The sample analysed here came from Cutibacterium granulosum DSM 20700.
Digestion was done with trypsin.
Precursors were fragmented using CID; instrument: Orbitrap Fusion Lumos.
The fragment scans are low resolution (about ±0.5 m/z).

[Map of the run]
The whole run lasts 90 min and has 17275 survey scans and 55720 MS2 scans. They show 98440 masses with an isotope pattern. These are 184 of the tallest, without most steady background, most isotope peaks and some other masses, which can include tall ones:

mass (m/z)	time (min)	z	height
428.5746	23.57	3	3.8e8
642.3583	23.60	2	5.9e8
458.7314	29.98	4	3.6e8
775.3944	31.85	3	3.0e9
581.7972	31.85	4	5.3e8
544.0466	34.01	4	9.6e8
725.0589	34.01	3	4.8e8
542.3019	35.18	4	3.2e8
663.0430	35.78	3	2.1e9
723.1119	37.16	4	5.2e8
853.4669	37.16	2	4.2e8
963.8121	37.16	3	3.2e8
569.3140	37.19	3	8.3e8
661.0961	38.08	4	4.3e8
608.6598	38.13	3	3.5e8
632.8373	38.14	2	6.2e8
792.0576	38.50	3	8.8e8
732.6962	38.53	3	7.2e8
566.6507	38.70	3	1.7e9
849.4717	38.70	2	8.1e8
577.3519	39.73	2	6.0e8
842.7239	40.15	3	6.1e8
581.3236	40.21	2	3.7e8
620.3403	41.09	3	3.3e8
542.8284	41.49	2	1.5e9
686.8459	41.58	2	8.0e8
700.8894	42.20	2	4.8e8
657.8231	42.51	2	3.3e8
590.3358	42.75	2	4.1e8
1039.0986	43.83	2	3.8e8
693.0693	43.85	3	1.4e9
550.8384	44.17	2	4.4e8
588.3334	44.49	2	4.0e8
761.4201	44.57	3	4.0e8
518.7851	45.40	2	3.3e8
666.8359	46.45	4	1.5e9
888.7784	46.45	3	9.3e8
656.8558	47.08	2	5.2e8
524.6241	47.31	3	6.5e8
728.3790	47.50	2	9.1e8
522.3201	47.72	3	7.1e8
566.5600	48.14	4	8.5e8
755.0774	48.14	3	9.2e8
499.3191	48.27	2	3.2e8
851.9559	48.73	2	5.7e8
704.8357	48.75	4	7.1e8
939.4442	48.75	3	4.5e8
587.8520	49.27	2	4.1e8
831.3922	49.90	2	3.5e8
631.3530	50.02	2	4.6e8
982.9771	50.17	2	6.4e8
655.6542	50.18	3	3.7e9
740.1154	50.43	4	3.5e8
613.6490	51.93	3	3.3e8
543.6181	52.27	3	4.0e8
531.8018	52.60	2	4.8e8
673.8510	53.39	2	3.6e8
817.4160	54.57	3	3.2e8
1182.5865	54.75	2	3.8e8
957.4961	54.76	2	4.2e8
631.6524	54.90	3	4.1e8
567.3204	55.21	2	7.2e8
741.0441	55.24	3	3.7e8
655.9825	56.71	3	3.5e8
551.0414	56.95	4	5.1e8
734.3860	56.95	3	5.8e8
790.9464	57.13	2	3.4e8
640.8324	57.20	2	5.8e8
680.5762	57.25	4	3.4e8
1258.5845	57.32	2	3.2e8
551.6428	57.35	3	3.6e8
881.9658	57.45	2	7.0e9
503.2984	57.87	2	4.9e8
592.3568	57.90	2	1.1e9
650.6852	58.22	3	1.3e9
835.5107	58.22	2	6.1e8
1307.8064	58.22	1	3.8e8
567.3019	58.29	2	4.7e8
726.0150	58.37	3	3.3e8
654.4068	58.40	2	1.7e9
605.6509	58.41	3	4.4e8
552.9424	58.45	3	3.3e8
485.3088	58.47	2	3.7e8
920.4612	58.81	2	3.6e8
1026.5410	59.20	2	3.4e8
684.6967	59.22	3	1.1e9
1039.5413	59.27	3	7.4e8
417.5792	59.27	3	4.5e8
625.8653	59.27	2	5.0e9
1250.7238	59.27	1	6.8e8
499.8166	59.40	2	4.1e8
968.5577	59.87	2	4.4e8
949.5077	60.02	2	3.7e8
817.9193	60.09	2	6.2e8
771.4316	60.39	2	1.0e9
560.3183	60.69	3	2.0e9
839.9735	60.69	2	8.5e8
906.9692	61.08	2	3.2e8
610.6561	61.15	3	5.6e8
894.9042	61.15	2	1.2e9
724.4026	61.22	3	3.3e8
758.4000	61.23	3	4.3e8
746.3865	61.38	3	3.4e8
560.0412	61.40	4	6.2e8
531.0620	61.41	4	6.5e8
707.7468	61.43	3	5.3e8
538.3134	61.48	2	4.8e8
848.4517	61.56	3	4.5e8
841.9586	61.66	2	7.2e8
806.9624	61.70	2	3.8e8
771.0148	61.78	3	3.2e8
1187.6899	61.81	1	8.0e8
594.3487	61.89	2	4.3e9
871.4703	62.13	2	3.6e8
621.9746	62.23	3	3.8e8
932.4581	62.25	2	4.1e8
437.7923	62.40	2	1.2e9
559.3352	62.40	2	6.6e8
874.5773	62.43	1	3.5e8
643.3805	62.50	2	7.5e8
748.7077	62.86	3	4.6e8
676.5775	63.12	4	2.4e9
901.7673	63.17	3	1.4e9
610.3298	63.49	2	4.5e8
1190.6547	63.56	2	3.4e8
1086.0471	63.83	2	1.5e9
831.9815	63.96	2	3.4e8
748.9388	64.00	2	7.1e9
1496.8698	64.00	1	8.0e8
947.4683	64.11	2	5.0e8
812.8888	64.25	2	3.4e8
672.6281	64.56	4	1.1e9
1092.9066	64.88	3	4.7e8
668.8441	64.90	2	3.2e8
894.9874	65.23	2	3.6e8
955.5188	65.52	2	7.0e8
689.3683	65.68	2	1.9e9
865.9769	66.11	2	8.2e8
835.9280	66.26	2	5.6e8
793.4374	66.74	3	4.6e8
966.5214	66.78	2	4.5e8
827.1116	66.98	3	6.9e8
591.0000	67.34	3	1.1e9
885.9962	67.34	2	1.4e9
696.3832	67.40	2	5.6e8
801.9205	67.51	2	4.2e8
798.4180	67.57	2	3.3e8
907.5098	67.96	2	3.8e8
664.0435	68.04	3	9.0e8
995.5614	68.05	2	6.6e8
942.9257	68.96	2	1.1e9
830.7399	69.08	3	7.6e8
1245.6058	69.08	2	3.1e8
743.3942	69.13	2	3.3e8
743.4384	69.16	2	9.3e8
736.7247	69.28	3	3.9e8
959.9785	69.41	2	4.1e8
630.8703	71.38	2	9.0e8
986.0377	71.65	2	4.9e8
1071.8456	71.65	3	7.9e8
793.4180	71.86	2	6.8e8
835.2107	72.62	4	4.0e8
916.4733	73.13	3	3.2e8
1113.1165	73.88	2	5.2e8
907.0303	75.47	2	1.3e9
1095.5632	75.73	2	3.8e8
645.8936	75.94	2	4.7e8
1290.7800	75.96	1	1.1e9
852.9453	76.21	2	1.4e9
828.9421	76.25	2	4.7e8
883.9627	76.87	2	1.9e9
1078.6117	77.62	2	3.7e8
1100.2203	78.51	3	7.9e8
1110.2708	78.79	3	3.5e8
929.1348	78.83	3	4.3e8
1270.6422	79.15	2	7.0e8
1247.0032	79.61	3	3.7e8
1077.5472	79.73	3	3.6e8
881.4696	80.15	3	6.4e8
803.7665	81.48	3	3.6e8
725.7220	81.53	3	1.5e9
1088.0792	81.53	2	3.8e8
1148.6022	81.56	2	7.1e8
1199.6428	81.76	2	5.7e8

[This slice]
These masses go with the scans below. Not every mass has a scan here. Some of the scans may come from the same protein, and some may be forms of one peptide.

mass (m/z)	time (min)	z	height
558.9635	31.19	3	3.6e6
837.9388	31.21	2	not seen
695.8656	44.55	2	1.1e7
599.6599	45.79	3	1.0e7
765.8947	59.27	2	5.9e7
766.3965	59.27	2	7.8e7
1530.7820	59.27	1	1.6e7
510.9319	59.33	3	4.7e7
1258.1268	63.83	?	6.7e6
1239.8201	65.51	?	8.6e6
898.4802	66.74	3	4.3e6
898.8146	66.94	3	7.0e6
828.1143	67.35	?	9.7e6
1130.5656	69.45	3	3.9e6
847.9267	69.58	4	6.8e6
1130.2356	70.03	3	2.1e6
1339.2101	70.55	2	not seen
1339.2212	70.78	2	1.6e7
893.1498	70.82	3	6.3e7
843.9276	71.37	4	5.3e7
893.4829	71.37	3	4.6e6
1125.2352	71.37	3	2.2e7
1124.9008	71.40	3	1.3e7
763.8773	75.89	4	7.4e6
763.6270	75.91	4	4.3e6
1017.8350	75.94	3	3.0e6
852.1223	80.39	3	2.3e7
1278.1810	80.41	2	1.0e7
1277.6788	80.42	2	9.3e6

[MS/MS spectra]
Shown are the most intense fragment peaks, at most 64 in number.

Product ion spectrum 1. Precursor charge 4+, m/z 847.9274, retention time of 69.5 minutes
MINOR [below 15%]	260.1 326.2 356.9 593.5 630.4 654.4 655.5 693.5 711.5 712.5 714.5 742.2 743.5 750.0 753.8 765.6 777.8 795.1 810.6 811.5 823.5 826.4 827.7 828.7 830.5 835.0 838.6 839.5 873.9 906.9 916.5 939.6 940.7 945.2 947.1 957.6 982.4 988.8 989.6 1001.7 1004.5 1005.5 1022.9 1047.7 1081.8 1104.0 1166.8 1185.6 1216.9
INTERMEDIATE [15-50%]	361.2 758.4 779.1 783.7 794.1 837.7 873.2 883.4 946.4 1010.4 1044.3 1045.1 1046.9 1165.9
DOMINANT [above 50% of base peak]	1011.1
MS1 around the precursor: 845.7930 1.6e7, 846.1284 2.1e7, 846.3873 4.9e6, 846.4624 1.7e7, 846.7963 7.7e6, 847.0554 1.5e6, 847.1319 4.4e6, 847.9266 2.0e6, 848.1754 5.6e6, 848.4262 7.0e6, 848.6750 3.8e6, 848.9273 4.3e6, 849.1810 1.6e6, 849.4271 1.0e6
Sequence: MQTPVDATNTPAWATLAHLQSTLIDGPHVM(ox)R
Reliability: confident
From: Glucose-6-phosphate isomerase (pgi, A0A9X5R2Z1)
Fragment matches: b19++ or y28+++ = 1010.4, y29+++ = 1044.3, y21++ = 1165.9, b3 = 361.2, b18-H2O++ or y26+++ = 945.2, y6++ = 356.9, y21+++ = 777.8, y6 = 712.5, b2 = 260.1, y14++ = 810.6, y18++ = 988.8, b7 = 743.5, y19++ = 1081.8, b6-H2O = 654.4, b8-H2O = 826.4

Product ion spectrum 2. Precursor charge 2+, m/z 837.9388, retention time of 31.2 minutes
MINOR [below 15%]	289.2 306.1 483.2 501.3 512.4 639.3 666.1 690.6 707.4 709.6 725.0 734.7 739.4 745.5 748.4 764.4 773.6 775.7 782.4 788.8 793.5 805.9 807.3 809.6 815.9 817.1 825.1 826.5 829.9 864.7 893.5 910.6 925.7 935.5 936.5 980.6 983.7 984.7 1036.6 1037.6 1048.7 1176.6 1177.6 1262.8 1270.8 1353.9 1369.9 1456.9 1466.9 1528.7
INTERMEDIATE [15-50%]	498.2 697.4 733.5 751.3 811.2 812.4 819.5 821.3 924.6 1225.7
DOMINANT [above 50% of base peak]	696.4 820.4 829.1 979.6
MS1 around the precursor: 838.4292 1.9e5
Sequence: AHLQSTLIDGPHVMR
Reliability: confident
From: Glucose-6-phosphate isomerase (pgi, A0A9X5R2Z1)
Fragment matches: y6 = 696.4, p-H2O++ = 829.1, b9 = 979.6, y7 = 811.2, b7-H2O = 733.5, y6 isotope = 697.4, y8 = 924.6, y11 = 1225.7, y7 isotope = 812.4, b7 = 751.3, y12 = 1353.9, b9 isotope = 980.6, y5 = 639.3, b7-H2O isotope = 734.7, b8 = 864.7, y9 = 1037.6, y2 = 306.1, b12 = 1270.8, y2-NH3 = 289.2, y13 = 1466.9, b10 = 1036.6, y8 isotope = 925.7, y7-H2O or y14-H2O++ = 793.5, b13 = 1369.9

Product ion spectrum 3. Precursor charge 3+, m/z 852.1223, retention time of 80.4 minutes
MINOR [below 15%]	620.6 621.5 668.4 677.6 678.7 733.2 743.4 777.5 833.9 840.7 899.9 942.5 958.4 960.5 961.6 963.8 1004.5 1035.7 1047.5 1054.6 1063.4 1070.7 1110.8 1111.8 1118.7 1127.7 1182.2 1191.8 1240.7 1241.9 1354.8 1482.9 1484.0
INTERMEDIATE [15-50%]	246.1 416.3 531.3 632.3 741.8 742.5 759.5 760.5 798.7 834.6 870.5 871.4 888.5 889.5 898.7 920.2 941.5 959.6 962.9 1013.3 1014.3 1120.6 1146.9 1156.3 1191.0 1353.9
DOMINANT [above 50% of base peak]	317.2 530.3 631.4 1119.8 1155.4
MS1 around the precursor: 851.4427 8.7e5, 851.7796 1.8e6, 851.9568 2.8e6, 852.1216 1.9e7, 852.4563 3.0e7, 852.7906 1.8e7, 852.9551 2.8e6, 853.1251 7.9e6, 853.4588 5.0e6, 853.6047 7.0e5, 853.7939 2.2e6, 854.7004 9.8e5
Sequence: NLLTDEVRDALLELAEQTNVAAR
Reliability: confident
From: Glucose-6-phosphate isomerase (pgi, A0A9X5R2Z1)
Fragment matches: b21++ = 1155.4, b20++ = 1119.8, y5 = 530.3, y6 = 631.4, y3 = 317.2, b13++ = 741.8, b18++ = 1013.3, y8 = 888.5, b14++ = 798.7, y9 = 959.6, b22++ = 1191.0, y7 = 759.5, b17++ = 962.9, y8 isotope = 889.5, y5 isotope = 531.3, y2 = 246.1, y8-H2O = 870.5, y6 isotope = 632.3, b16++ = 898.7, y4 = 416.3, b8 = 941.5, b12 = 1353.9, y7 isotope = 760.5, b15++ = 833.9, b12++ = 677.6, b12-H2O++ or b6-H2O = 668.4, b13 = 1482.9, y9 isotope = 960.5, b18-NH3++ or b18-H2O++ = 1004.5, b11 = 1240.7, b12 isotope = 1354.8, b20-H2O++ = 1110.8, b10 = 1127.7, b13 isotope = 1484.0, y10-H2O = 1054.6, b11 isotope = 1241.9

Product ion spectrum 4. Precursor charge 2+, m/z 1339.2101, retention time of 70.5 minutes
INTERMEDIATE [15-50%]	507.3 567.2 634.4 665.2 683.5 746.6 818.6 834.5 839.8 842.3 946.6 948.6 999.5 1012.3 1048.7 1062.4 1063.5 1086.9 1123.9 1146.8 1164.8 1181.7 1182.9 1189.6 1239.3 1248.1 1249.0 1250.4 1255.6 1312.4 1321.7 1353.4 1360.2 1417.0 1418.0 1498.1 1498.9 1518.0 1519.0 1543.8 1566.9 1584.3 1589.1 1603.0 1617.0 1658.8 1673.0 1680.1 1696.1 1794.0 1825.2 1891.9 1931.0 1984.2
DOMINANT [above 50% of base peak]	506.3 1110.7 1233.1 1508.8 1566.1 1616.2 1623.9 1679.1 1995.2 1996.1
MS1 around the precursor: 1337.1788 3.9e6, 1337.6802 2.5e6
Sequence: TVVNVGIGGSDLGPVMAYEALKPYVK
Reliability: fairly confident
From: Glucose-6-phosphate isomerase (pgi, A0A9X5R2Z1)
Fragment matches: y14 = 1566.1, y15 = 1679.1, y4 = 506.3, y19 = 1995.2, y19 isotope = 1996.1, y9 = 1110.7, y13 = 1508.8, y24++ = 1239.3, y10 = 1181.7, b11 = 999.5, y15 isotope = 1680.1, y5 = 634.4, y4 isotope = 507.3, y23++ = 1189.6, y7 = 818.6, y14 isotope = 1566.9, y16 = 1794.0, y10 isotope = 1182.9, b20 = 1931.0, b7 = 683.5

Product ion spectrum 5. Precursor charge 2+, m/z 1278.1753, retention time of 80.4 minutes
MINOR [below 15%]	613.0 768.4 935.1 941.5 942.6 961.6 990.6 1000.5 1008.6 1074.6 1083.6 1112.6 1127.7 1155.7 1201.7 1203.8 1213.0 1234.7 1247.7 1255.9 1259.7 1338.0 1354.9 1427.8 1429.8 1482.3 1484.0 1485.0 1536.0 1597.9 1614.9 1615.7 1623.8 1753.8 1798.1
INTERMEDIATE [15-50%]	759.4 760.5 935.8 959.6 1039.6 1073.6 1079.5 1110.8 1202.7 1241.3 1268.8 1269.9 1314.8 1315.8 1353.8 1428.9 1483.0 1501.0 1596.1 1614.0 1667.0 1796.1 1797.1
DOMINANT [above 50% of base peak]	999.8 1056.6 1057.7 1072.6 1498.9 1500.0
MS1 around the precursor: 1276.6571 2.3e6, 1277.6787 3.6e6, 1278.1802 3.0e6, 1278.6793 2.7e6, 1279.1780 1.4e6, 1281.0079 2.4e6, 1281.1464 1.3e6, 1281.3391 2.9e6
Sequence: NLLTDEVRDALLELAEQTNVAAR selected as M+1
Reliability: leaning
Alternatives: NLLTDEVRDALLELAEQTN(deam)VAAR (doubtful)
From: Glucose-6-phosphate isomerase (pgi, A0A9X5R2Z1), if the peptide is right
Fragment matches (first sequence): y18++ = 999.8, y14 isotope = 1500.0, y14 = 1498.9, b9 = 1056.6, y10 = 1072.6, b14 = 1596.1, y7 = 759.4, b13 = 1483.0, p-H2O++ = 1268.8, b9-NH3 = 1039.6, y9 = 959.6, b16 isotope = 1797.1, y15 = 1614.0, b15 = 1667.0, y7 isotope = 760.5, y12 = 1314.8, b16 = 1796.1, b12 = 1353.8, y9-NH3 = 942.6, y15 isotope = 1614.9, y17++ = 935.1, b13 isotope = 1484.0, b10 = 1127.7, y13 = 1427.8, y11 = 1201.7, b12 isotope = 1354.9, b8 = 941.5, b7-NH3 = 768.4

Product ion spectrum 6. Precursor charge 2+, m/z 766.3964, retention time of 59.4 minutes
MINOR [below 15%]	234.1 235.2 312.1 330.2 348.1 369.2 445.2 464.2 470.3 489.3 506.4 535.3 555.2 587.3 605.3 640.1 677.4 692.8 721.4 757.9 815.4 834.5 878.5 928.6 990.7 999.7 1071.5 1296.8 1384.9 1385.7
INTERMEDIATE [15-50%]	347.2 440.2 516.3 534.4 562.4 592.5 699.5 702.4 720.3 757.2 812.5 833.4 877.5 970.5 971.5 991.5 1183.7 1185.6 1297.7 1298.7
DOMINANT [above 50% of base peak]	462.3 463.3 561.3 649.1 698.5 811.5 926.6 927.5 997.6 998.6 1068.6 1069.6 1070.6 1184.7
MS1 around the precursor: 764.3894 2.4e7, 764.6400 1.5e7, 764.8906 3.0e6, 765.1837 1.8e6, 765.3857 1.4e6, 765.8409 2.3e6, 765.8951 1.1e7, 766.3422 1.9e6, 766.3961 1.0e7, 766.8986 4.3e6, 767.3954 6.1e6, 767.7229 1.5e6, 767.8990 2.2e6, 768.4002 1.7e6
Sequence: FSLDAADLHVDLSK selected as M+1
Reliability: confident
From: Glucose-6-phosphate isomerase (pgi, A0A9X5R2Z1)
Fragment matches: b10 = 1069.6, y9 = 997.6, y6 = 698.5, y8 = 926.6, y4 = 462.3, y9 isotope = 998.6, y10 = 1068.6, b11 = 1184.7, y7 = 811.5, y8 isotope = 927.5, y5 = 561.3, y12++ = 649.1, b10 isotope = 1070.6, p-H2O++ = 757.2, b9 = 970.5, y6 isotope = 699.5, b11 isotope = 1185.6, y3 = 347.2, y7 isotope = 812.5, y11 = 1183.7, b7 = 720.3, b12 = 1297.7, y11++ = 592.5, b12 isotope = 1298.7, b9 isotope = 971.5, b7-H2O = 702.4, y5 isotope = 562.4, b5-H2O = 516.3, b5 = 534.4, b8 = 833.4, b3-H2O or y3-NH3 = 330.2, y2 = 234.1, y12 = 1296.8, b8-H2O = 815.4, y12-H2O++ = 640.1, a5 = 506.4, b4-H2O or y4-NH3 = 445.2, b7 isotope = 721.4, b2 = 235.2, b6-H2O = 587.3, b6 = 605.3

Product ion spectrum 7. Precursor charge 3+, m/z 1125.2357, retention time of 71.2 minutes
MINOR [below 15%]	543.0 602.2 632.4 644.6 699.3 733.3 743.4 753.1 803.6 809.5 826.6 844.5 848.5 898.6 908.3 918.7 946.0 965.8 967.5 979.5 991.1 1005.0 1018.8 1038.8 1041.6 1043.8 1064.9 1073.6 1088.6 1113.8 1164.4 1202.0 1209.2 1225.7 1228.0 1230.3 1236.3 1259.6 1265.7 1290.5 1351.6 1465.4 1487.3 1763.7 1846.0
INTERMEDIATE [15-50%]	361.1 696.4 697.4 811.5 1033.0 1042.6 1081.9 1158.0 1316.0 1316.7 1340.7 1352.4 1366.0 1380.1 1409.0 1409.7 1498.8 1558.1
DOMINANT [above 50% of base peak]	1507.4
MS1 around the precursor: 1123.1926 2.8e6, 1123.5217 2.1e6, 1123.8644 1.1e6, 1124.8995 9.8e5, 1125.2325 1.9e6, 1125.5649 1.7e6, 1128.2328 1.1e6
Against scan 1, the neutral mass is about 15.00 Da lighter. The peaks in common include that scan's b3 and b7. Shifted by that mass, divided by the ion's charge: that scan's y21++ to 1158.0.
Sequence: MQTPVDATNTPAWATLAHLQ(deam)STLIDGPHVMR
Reliability: leaning
Alternatives: MQTPVDATN(deam)TPAWATLAHLQSTLIDGPHVMR (doubtful)
From: Glucose-6-phosphate isomerase (pgi, A0A9X5R2Z1), if the peptide is right
Fragment matches (first sequence): y28++ = 1507.4, y6 = 696.4, y29++ = 1558.1, y7 = 811.5, y21++ = 1158.0, y26++ = 1409.7, y6 isotope = 697.4, b3 = 361.1, y30+++ = 1081.9, b10-NH3 = 1042.6, y11 = 1225.7, y23++ = 1265.7, b10-H2O = 1041.6, b8 = 844.5, b7 = 743.4, b8-H2O = 826.6, y25++ = 1351.6

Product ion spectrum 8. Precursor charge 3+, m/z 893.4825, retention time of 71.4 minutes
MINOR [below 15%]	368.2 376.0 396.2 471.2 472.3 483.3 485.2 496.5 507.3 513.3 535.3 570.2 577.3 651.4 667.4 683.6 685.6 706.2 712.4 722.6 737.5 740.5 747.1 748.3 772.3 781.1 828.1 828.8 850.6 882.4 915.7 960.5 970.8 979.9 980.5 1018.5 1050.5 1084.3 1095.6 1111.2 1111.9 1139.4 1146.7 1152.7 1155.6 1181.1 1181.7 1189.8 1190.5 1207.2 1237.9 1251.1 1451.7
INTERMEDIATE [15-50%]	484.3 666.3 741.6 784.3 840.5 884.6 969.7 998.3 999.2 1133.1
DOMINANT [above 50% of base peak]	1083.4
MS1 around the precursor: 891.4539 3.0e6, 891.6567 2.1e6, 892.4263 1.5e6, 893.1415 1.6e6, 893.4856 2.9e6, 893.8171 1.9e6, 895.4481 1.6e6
Sequence: TVVNVGIGGSDLGPVMAYEALKPYVK selected as M+1
Reliability: fairly confident
From: Glucose-6-phosphate isomerase (pgi, A0A9X5R2Z1)
Fragment matches: y21++ = 1083.4, y19++ = 998.3, y18++ = 969.7, y22++ = 1133.1, y15++ = 840.5, b10 = 884.6, b12-NH3 = 1095.6, y23++ = 1189.8, b5 = 513.3, a8 = 712.4, b6 = 570.2, b15++ or b7 = 683.6, b8 = 740.5, b4-H2O = 396.2, y18-H2O++ = 960.5, b13-NH3 = 1152.7, y10 = 1181.7

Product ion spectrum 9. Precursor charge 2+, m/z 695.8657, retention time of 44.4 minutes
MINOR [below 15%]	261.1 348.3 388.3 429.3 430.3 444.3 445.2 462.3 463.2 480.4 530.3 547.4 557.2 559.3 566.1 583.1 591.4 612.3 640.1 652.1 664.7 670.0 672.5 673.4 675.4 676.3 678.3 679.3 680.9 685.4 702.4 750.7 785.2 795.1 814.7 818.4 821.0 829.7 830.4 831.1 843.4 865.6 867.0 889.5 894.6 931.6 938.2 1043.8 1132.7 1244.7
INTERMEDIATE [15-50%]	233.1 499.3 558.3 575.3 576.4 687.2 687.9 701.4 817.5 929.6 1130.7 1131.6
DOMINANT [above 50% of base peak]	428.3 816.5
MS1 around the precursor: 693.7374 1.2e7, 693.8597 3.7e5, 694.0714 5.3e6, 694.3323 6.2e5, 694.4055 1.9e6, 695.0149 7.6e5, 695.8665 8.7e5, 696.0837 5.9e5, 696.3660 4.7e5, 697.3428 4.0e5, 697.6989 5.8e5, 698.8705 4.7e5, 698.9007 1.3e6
Sequence: FISNIDPTDAAVK
Reliability: confident
From: Glucose-6-phosphate isomerase (pgi, A0A9X5R2Z1)
Fragment matches: y8 = 816.5, y8 isotope = 817.5, y11 = 1130.7, b5 = 575.3, p-H2O++ = 687.2, y7 = 701.4, y11 isotope = 1131.6, y9 = 929.6, b5-NH3 = 558.3, a2 = 233.1, b5 isotope = 576.4, b6-NH3 = 673.4, y7 isotope = 702.4, a5 = 547.4, b2 = 261.1, y11++ = 566.1, b4 = 462.3, b4-H2O = 444.3, b3 = 348.3, b6-H2O = 672.5, y4 = 388.3, b12 = 1244.7

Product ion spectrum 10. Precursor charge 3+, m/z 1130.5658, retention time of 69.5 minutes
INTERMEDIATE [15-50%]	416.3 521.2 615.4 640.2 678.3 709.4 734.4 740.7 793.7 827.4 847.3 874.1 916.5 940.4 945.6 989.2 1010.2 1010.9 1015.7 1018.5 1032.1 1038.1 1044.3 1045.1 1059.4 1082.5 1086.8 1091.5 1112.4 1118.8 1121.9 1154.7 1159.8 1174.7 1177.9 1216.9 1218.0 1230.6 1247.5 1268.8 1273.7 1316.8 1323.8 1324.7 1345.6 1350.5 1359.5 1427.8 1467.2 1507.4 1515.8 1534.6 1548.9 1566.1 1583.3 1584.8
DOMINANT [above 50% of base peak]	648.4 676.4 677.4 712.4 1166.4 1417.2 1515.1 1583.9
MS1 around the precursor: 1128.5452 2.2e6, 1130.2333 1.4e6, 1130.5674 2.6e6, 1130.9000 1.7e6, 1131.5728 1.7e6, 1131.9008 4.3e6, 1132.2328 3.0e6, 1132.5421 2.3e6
Sequence: MQTPVDATNTPAWATLAHLQ(deam)STLIDGPHVM(ox)R
Reliability: leaning
From: Glucose-6-phosphate isomerase (pgi, A0A9X5R2Z1), if the peptide is right
Fragment matches: y6 = 712.4, y28++ = 1515.1, y21++ = 1166.4, b19++ or y28+++ = 1010.9, y23++ = 1273.7, y22++ = 1216.9, y10 = 1154.7, b10 = 1059.4, y7 = 827.4, y29++ = 1566.1, b15++ = 793.7, y18++ = 989.2, y27++ = 1467.2, y19++ = 1082.5, y8 or b9-H2O = 940.4, b21++ = 1118.8

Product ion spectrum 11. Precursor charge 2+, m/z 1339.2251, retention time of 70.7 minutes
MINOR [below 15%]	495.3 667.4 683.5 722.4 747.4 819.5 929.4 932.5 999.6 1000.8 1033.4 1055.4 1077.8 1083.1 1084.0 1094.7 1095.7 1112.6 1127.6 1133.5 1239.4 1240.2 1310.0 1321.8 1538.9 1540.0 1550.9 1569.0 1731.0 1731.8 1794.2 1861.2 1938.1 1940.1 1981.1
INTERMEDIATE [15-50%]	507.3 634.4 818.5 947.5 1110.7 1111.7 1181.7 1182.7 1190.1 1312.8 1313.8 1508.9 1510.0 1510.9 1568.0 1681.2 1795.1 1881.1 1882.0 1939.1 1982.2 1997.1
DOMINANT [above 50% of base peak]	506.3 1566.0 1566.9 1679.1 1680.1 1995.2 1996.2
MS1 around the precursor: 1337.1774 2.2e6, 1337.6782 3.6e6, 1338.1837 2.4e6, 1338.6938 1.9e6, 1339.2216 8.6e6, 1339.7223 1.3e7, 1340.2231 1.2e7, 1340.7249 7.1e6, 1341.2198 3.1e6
The same precursor as scan 4 and at about the same time. Recurring here: scan 4's y9, y10, y13, y14, y15, y16, y19 and y24++.
Sequence: TVVNVGIGGSDLGPVMAYEALKPYVK
Reliability: confident
From: Glucose-6-phosphate isomerase (pgi, A0A9X5R2Z1)
Fragment matches: y4 = 506.3, y15 isotope = 1680.1, y19 isotope = 1996.2, y15 = 1679.1, y14 = 1566.0, y19 = 1995.2, y13 = 1508.9, y13 isotope = 1510.0, y11 = 1312.8, y5 = 634.4, y17 = 1881.1, y4 isotope = 507.3, y10 = 1181.7, y8 = 947.5, y18 isotope = 1939.1, y9 = 1110.7, y17 isotope = 1882.0, y7 = 818.5, y11 isotope = 1313.8, b12-NH3 = 1095.7, y18 = 1938.1, b17-NH3 = 1550.9, b11 = 999.6, b7 = 683.5, y21++ = 1083.1, b12-H2O = 1094.7, y24++ = 1239.4, y16 = 1794.2, y7 isotope = 819.5, b8-H2O = 722.4, b18 = 1731.0, b5-H2O = 495.3

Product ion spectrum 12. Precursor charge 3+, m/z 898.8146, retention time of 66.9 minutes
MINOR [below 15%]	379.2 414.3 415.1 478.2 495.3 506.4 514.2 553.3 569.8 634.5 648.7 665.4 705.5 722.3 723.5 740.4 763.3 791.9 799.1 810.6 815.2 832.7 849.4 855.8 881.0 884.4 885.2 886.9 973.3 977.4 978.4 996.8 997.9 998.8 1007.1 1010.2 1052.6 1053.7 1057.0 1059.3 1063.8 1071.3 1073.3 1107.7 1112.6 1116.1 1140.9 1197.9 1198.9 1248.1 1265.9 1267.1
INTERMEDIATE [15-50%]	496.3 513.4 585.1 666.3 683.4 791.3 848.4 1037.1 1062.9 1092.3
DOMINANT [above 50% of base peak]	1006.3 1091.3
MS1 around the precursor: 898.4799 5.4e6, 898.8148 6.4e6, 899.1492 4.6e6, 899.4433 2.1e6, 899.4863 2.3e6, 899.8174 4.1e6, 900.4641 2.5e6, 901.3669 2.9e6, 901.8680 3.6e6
Sequence: TVVNVGIGGSDLGPVM(ox)AYEALKPYVK selected as M+1
Reliability: confident
From: Glucose-6-phosphate isomerase (pgi, A0A9X5R2Z1)
Fragment matches: y21++ = 1091.3, y19++ = 1006.3, b7 or b15++ = 683.4, b5-NH3 = 496.3, b5 = 513.4, y14++ = 791.3, y20++ = 1062.9, b7-NH3 = 666.3, y15++ = 848.4, y22++ = 1140.9, b8 = 740.4, y4 = 506.4, b12 = 1112.6, b4 = 414.3, b6-NH3 = 553.3, y5 = 634.5, b10 = 884.4, y23++ = 1197.9, y18++ = 977.4, b5-H2O = 495.3, y13++ = 763.3

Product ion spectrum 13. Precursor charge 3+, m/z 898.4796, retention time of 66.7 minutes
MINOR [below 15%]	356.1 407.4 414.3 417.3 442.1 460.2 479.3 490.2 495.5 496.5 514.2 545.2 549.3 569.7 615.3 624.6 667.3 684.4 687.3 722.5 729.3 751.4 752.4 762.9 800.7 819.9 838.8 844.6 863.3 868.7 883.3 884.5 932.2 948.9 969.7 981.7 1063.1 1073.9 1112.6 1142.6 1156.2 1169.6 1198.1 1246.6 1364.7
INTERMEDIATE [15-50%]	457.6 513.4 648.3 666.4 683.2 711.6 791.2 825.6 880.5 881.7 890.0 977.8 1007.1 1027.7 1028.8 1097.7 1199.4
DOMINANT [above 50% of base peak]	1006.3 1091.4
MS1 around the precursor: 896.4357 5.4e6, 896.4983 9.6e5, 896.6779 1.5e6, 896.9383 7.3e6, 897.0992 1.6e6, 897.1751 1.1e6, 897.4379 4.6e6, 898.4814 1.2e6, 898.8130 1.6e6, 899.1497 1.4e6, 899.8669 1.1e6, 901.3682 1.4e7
Sequence: TVVNVGIGGSDLGPVM(ox)AYEALKPYVK
Reliability: fairly confident
From: Glucose-6-phosphate isomerase (pgi, A0A9X5R2Z1)
Fragment matches: y21++ = 1091.4, y19++ = 1006.3, b7-NH3 = 666.4, y18++ = 977.8, b5 = 513.4, b7 or b15++ = 683.2, b7-NH3 isotope = 667.3, y23++ = 1198.1, b13 = 1169.6, b4 = 414.3, b12 = 1112.6, y17++ = 948.9, b5 isotope = 514.2, y13++ = 762.9

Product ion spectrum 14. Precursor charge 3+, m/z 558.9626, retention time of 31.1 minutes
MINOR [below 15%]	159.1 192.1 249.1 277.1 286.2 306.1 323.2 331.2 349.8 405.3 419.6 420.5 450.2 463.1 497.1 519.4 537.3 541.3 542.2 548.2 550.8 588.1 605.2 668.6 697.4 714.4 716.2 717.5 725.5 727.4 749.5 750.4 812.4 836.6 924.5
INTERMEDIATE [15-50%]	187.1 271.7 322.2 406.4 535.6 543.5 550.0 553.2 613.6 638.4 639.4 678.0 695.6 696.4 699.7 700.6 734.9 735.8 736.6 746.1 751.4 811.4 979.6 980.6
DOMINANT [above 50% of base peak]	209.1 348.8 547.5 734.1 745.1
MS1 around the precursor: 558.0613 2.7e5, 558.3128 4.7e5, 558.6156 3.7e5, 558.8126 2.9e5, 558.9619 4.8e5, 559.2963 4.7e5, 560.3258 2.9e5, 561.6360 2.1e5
The same neutral mass as scan 2, in a different charge state and at about the same time. The peaks in common include scan 2's b9, y2, y5, y6, y7 and y8.
Sequence: AHLQSTLIDGPHVMR
Reliability: confident
From: Glucose-6-phosphate isomerase (pgi, A0A9X5R2Z1)
Fragment matches: y13++ = 734.1, y6++ = 348.8, b2 = 209.1, y6 = 696.4, b3 = 322.2, y7 = 811.4, p-H2O+++ = 553.2, b9 = 979.6, y11++ = 613.6, y7++ = 406.4, y14+++ = 535.6, y5 = 639.4, b9 isotope = 980.6, b6 = 638.4, y6 isotope = 697.4, y7 isotope = 812.4, y3 = 405.3, y8 = 924.5, y4 = 542.2, b4 = 450.2, y2 = 306.1, y8++ = 463.1, b5 = 537.3, y11-NH3++ = 605.2

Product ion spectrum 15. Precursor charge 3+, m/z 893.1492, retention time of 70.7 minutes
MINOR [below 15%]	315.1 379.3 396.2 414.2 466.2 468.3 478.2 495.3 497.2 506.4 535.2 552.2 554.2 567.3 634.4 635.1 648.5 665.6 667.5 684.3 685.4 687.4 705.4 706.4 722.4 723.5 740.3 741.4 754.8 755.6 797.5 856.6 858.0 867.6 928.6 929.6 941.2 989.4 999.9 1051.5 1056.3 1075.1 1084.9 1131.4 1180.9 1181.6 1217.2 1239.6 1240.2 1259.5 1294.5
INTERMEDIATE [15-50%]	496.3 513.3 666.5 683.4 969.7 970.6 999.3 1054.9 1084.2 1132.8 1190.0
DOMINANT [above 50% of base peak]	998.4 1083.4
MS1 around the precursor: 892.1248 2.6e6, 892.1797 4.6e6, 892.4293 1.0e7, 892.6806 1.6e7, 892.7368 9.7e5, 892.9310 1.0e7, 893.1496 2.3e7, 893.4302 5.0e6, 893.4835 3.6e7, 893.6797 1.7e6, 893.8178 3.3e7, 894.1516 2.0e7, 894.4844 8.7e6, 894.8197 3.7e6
Same neutral mass as scan 11, in a different charge state and at about the same time. Shared peaks include that scan's y4, y5, y10, y21++ and y24++.
Sequence: TVVNVGIGGSDLGPVMAYEALKPYVK
Reliability: confident
From: Glucose-6-phosphate isomerase (pgi, A0A9X5R2Z1)
Fragment matches: y19++ = 998.4, y21++ = 1083.4, y18++ = 969.7, y20++ = 1054.9, b5 = 513.3, b7-NH3 = 666.5, b7 or b15++ = 683.4, b5-NH3 = 496.3, y22++ = 1132.8, y23++ = 1190.0, y13++ = 754.8, b8-NH3 = 723.5, b5-H2O = 495.3, y4 = 506.4, b4-H2O = 396.2, y24++ = 1239.6, b7-NH3 isotope = 667.5, b4 = 414.2, b9 = 797.5, y17++ = 941.2, y5 = 634.4, b5-NH3 isotope = 497.2, y10 = 1181.6

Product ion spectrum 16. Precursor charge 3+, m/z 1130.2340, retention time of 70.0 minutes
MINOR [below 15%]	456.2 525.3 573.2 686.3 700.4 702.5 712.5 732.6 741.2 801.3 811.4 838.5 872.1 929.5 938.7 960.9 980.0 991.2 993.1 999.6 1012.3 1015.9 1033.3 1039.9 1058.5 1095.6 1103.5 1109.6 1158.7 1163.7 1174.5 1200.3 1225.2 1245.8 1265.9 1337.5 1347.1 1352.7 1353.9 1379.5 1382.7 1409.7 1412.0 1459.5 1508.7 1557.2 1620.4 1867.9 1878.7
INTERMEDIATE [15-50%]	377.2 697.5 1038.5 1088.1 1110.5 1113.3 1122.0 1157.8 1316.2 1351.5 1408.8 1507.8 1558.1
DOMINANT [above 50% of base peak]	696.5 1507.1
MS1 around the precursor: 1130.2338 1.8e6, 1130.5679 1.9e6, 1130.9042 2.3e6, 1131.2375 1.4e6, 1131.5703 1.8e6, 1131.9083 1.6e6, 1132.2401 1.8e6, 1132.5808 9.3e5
Relative to scan 2, the neutral mass is about 1713.82 Da heavier. The peaks in common include scan 2's y6, y7 and y12.
Sequence: M(ox)QTPVDATNTPAWATLAHLQSTLIDGPHVMR
Reliability: fairly confident
From: Glucose-6-phosphate isomerase (pgi, A0A9X5R2Z1)
Fragment matches: y28++ = 1507.1, y6 = 696.5, y26++ = 1408.8, y29+++ = 1038.5, b3 = 377.2, y24++ = 1316.2, y6 isotope = 697.5, y25++ = 1351.5, y21++ = 1157.8, y7 = 811.4, b10-NH3 = 1058.5, y12 = 1353.9, b25++ = 1347.1, b5 = 573.2, b15++ = 801.3, y4-NH3 = 525.3, y29++ = 1557.2, y20++ = 1109.6, b4-H2O = 456.2

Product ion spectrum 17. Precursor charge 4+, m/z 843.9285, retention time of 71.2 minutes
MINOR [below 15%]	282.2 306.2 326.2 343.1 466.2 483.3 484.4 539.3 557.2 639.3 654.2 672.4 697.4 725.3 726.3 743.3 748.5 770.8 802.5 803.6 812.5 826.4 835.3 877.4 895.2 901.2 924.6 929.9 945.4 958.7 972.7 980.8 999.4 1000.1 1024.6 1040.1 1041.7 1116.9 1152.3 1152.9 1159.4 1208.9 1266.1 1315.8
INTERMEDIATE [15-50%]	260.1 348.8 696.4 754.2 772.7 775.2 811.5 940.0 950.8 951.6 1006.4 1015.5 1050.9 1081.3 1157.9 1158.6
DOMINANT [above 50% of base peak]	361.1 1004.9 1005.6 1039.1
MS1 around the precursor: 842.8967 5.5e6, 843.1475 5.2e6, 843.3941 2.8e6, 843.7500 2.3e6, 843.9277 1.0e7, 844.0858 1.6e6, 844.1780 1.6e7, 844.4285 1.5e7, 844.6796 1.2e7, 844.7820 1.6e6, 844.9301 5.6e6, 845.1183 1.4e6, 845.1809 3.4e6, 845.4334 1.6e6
Relative to scan 16, the neutral mass is about 16.00 Da lighter. Recurring here: scan 16's y6, y7, y21++ and y24++. Shifted by that mass: scan 16's b3 to 361.1, b5 to 557.2.
Sequence: MQTPVDATNTPAWATLAHLQSTLIDGPHVMR
Reliability: confident
From: Glucose-6-phosphate isomerase (pgi, A0A9X5R2Z1)
Fragment matches: b3 = 361.1, y28+++ = 1004.9, y30+++ = 1081.3, y6 = 696.4, y7 = 811.5, b2 = 260.1, y21++ = 1157.9, y6++ = 348.8, b7 = 743.3, y8 = 924.6, y7 isotope = 812.5, y18++ = 980.8, y14++ = 802.5, b6 = 672.4, b6-H2O or y18+++ = 654.2, b7-H2O = 725.3, b8-H2O = 826.4, y5 = 639.3, y24++ = 1315.8, y6 isotope = 697.4, y2 = 306.2, b5-H2O = 539.3, b5 = 557.2, b9 = 958.7, y25+++ = 901.2, b3-H2O = 343.1

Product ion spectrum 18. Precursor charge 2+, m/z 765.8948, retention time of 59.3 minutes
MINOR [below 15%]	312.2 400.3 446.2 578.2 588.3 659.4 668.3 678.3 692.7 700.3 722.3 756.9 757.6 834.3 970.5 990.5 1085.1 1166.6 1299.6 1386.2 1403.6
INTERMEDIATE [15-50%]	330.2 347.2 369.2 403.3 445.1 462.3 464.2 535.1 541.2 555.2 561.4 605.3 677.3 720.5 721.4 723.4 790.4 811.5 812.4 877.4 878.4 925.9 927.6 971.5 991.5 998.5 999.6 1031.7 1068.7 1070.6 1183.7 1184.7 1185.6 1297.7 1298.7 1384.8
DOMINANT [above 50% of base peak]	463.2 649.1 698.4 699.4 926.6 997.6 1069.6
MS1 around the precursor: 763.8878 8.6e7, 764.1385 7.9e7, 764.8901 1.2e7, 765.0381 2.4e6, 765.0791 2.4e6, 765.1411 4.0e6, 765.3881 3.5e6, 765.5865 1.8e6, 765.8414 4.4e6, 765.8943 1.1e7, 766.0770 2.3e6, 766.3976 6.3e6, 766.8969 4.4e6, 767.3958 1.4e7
Sequence: FSLDAADLHVDLSK
Reliability: confident
From: Glucose-6-phosphate isomerase (pgi, A0A9X5R2Z1)
Fragment matches: y8 = 926.6, y9 = 997.6, y6 = 698.4, y12++ = 649.1, b10 = 1069.6, b4 = 463.2, y7 = 811.5, b11 = 1184.7, y9 isotope = 998.5, y3 = 347.2, y10 = 1068.7, y5 = 561.4, b7 = 720.5, b12 = 1297.7, y4 = 462.3, b12 isotope = 1298.7, y8 isotope = 927.6, b13 = 1384.8, b7 isotope = 721.4, y11 = 1183.7, b4 isotope = 464.2, b3-H2O = 330.2, b6 = 605.3, b10 isotope = 1070.6, b11-H2O or y11-NH3 = 1166.6, b9 = 970.5, p-H2O++ = 756.9

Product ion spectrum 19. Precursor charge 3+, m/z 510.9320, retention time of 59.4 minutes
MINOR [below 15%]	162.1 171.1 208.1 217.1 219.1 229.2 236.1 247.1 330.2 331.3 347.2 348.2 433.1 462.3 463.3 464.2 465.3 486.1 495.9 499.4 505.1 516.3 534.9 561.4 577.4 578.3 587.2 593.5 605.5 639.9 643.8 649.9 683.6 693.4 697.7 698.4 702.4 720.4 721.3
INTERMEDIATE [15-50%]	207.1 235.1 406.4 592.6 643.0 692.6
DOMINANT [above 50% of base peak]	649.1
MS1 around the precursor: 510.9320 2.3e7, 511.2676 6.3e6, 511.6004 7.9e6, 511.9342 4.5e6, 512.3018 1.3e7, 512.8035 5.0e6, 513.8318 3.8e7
The same neutral mass as scan 18, in a different charge state and at about the same time. Shared peaks include that scan's b4, b7, y3, y5, y6 and y12++.
Sequence: FSLDAADLHVDLSK
Reliability: confident
From: Glucose-6-phosphate isomerase (pgi, A0A9X5R2Z1)
Fragment matches: y12++ = 649.1, y11++ = 592.6, y13++ = 692.6, b2 = 235.1, a2 = 207.1, y7++ = 406.4, y10++ = 534.9, b7 = 720.4, b3-H2O or y3-NH3 = 330.2, y9++ = 499.4, b4 = 463.3, y3 = 347.2, y6 = 698.4, y5 = 561.4, b4 isotope = 464.2, b7 isotope = 721.3

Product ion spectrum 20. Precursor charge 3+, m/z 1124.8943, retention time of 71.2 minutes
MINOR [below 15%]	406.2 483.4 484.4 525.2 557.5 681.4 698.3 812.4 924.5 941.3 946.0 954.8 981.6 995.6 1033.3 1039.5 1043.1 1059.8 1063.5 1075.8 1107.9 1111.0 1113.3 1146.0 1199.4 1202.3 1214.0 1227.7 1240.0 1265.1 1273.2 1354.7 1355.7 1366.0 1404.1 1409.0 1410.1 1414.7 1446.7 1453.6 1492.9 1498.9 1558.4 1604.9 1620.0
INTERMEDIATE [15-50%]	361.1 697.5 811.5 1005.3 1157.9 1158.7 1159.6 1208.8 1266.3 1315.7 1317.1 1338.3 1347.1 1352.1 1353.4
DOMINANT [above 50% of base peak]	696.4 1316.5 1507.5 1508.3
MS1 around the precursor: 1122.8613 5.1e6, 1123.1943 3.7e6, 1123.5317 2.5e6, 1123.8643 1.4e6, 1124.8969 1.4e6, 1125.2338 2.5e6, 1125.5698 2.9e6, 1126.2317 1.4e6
Same neutral mass as scan 17, in a different charge state and at about the same time. Recurring here: scan 17's b3, y6, y7, y8, y21++ and y24++.
Sequence: MQTPVDATNTPAWATLAHLQSTLIDGPHVMR
Reliability: fairly confident
From: Glucose-6-phosphate isomerase (pgi, A0A9X5R2Z1)
Fragment matches: y6 = 696.4, y6 isotope = 697.5, y24++ = 1315.7, y21++ = 1157.9, b3 = 361.1, y7 = 811.5, y8 = 924.5, y26++ = 1409.0, y7 isotope = 812.4, y23++ = 1265.1, b12 = 1227.7, y7++ = 406.2, y4-NH3 = 525.2

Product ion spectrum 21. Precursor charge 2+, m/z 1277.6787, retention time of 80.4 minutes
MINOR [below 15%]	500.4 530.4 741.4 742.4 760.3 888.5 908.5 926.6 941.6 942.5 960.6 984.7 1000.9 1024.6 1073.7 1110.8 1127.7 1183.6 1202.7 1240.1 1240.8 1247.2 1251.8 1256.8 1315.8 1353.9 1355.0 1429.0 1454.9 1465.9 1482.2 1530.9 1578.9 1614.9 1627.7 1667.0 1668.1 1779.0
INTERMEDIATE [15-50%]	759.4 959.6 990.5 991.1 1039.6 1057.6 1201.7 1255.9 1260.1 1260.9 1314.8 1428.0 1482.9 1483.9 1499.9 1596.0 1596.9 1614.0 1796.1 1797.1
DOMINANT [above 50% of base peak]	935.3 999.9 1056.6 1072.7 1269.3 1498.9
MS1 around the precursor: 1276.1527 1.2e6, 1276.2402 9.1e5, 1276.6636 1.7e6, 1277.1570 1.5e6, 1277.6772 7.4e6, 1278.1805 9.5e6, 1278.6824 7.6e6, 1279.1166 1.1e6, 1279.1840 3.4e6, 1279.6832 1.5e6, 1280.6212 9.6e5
Same neutral mass as scan 3, at another charge and at about the same time. The peaks in common include that scan's b10, b11, b12, b13, y5, y7, y8 and y9.
Sequence: NLLTDEVRDALLELAEQTNVAAR
Reliability: confident
From: Glucose-6-phosphate isomerase (pgi, A0A9X5R2Z1)
Fragment matches: y18++ = 999.9, y14 = 1498.9, b9 = 1056.6, y17++ = 935.3, y10 = 1072.7, y14 isotope = 1499.9, y9 = 959.6, b16 = 1796.1, y7 = 759.4, b13 = 1482.9, b9-NH3 = 1039.6, y15 = 1614.0, b9 isotope = 1057.6, b13 isotope = 1483.9, y11 = 1201.7, b16 isotope = 1797.1, y12 = 1314.8, y13 = 1428.0, b14 = 1596.0, b11 = 1240.8, y10 isotope = 1073.7, b13-NH3 = 1465.9, y8 = 888.5, b12 = 1353.9, b12 isotope = 1355.0, b10-NH3 or b20-H2O++ = 1110.8, y9 isotope = 960.6, b14-NH3 = 1578.9, y15 isotope = 1614.9, b16-NH3 = 1779.0, b15 = 1667.0, y7 isotope = 760.3, y9-NH3 = 942.5, b8 = 941.6, b10 = 1127.7, y11 isotope = 1202.7, y12 isotope = 1315.8, y7-NH3 = 742.4, y13 isotope = 1429.0, b15 isotope = 1668.1, y5 = 530.4, a13 = 1454.9, y11-H2O = 1183.6

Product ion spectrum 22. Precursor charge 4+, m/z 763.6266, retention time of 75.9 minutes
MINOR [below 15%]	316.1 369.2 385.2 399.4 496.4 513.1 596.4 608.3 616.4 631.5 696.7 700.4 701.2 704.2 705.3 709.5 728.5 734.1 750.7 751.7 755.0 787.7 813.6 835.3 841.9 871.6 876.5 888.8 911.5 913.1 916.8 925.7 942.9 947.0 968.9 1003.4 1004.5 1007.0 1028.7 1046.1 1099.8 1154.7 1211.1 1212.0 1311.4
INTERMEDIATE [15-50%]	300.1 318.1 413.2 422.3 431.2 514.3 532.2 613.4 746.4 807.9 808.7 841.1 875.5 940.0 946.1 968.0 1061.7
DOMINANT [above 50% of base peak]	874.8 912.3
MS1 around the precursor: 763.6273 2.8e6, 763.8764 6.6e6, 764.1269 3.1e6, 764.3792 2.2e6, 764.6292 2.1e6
Sequence: TDTLTVDGQDAIADVHETLDKIYDFAGK
Reliability: confident
From: Glucose-6-phosphate isomerase (pgi, A0A9X5R2Z1)
Fragment matches: y24+++ = 874.8, y25+++ = 912.3, y23+++ = 841.1, b3 = 318.1, b4-H2O = 413.2, b3-H2O = 300.1, y22+++ = 807.9, b5-H2O = 514.3, b6-H2O = 613.4, b5 = 532.2, y26+++ = 946.1, b4 = 431.2, y4 = 422.3, b7 = 746.4, y17++ = 968.0, b6 = 631.5, y6 = 700.4, y16++ = 911.5, y22++ = 1211.1, y7 = 813.6, y16+++ = 608.3, y20+++ = 750.7, y24++ = 1311.4, y18++ = 1003.4, b7-H2O = 728.5

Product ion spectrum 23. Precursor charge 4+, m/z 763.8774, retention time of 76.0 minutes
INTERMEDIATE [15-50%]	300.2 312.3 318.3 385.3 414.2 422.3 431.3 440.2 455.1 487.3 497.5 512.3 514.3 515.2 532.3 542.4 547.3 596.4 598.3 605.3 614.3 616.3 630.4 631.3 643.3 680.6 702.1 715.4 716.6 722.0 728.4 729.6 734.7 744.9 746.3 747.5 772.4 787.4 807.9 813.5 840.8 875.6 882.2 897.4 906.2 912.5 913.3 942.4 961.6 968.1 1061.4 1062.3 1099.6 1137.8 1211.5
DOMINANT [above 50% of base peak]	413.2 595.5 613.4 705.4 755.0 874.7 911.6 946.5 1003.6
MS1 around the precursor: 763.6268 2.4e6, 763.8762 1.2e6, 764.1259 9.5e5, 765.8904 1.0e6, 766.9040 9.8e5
Sequence: TDTLTVDGQDAIADVHETLDKIYDFAGK selected as M+1
Reliability: fairly confident
From: Glucose-6-phosphate isomerase (pgi, A0A9X5R2Z1)
Fragment matches: y24+++ = 874.7, y16++ = 911.6, b6-H2O = 613.4, b4-H2O = 413.2, y18++ = 1003.6, y22+++ = 807.9, y7 = 813.5, b4 = 431.3, y19++ = 1061.4, b7 = 746.3, b5 = 532.3, b6-H2O isotope = 614.3, y4 = 422.3, y22++ = 1211.5, b7-H2O = 728.4, y17++ = 968.1, b3 = 318.3, b5-H2O = 514.3, b6 = 631.3, b4-H2O isotope = 414.2

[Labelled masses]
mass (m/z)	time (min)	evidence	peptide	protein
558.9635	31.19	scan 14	AHLQSTLIDGPHVMR	pgi
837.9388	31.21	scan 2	AHLQSTLIDGPHVMR	pgi
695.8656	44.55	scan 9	FISNIDPTDAAVK	pgi
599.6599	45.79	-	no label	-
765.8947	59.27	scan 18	FSLDAADLHVDLSK	pgi
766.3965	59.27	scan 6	FSLDAADLHVDLSK selected as M+1	pgi
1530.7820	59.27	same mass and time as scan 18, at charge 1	FSLDAADLHVDLSK	pgi
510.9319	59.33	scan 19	FSLDAADLHVDLSK	pgi
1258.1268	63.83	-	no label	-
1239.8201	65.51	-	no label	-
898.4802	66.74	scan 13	TVVNVGIGGSDLGPVM(ox)AYEALKPYVK	pgi
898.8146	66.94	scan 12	TVVNVGIGGSDLGPVM(ox)AYEALKPYVK selected as M+1	pgi
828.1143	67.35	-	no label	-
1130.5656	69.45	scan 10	MQTPVDATNTPAWATLAHLQ(deam)STLIDGPHVM(ox)R (uncertain)	pgi, if the peptide is right
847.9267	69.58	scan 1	MQTPVDATNTPAWATLAHLQSTLIDGPHVM(ox)R	pgi
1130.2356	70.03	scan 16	M(ox)QTPVDATNTPAWATLAHLQSTLIDGPHVMR	pgi
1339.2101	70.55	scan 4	TVVNVGIGGSDLGPVMAYEALKPYVK	pgi
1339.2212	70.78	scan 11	TVVNVGIGGSDLGPVMAYEALKPYVK	pgi
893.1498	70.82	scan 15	TVVNVGIGGSDLGPVMAYEALKPYVK	pgi
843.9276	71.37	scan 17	MQTPVDATNTPAWATLAHLQSTLIDGPHVMR	pgi
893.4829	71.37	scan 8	TVVNVGIGGSDLGPVMAYEALKPYVK selected as M+1	pgi
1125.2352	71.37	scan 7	MQTPVDATNTPAWATLAHLQ(deam)STLIDGPHVMR (uncertain)	pgi, if the peptide is right
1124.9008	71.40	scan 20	MQTPVDATNTPAWATLAHLQSTLIDGPHVMR	pgi
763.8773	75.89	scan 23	TDTLTVDGQDAIADVHETLDKIYDFAGK selected as M+1	pgi
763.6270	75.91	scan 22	TDTLTVDGQDAIADVHETLDKIYDFAGK	pgi
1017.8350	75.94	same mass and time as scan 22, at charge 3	TDTLTVDGQDAIADVHETLDKIYDFAGK	pgi
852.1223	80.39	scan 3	NLLTDEVRDALLELAEQTNVAAR	pgi
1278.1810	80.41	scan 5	NLLTDEVRDALLELAEQTNVAAR selected as M+1 (uncertain)	pgi, if the peptide is right
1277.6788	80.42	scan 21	NLLTDEVRDALLELAEQTNVAAR	pgi

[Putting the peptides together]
- Scans 1, 2, 3, 4, 6, 8, 9, 11, 12, 13, 14, 15, 16, 17, 18, 19, 20, 21, 22 and 23: 7 peptides of Glucose-6-phosphate isomerase (pgi, A0A9X5R2Z1). These scans cover residues 1-31, 44-80, 108-135, 151-176 and 183-195 of its 560 residues. Scans 5, 7 and 10 may belong here too.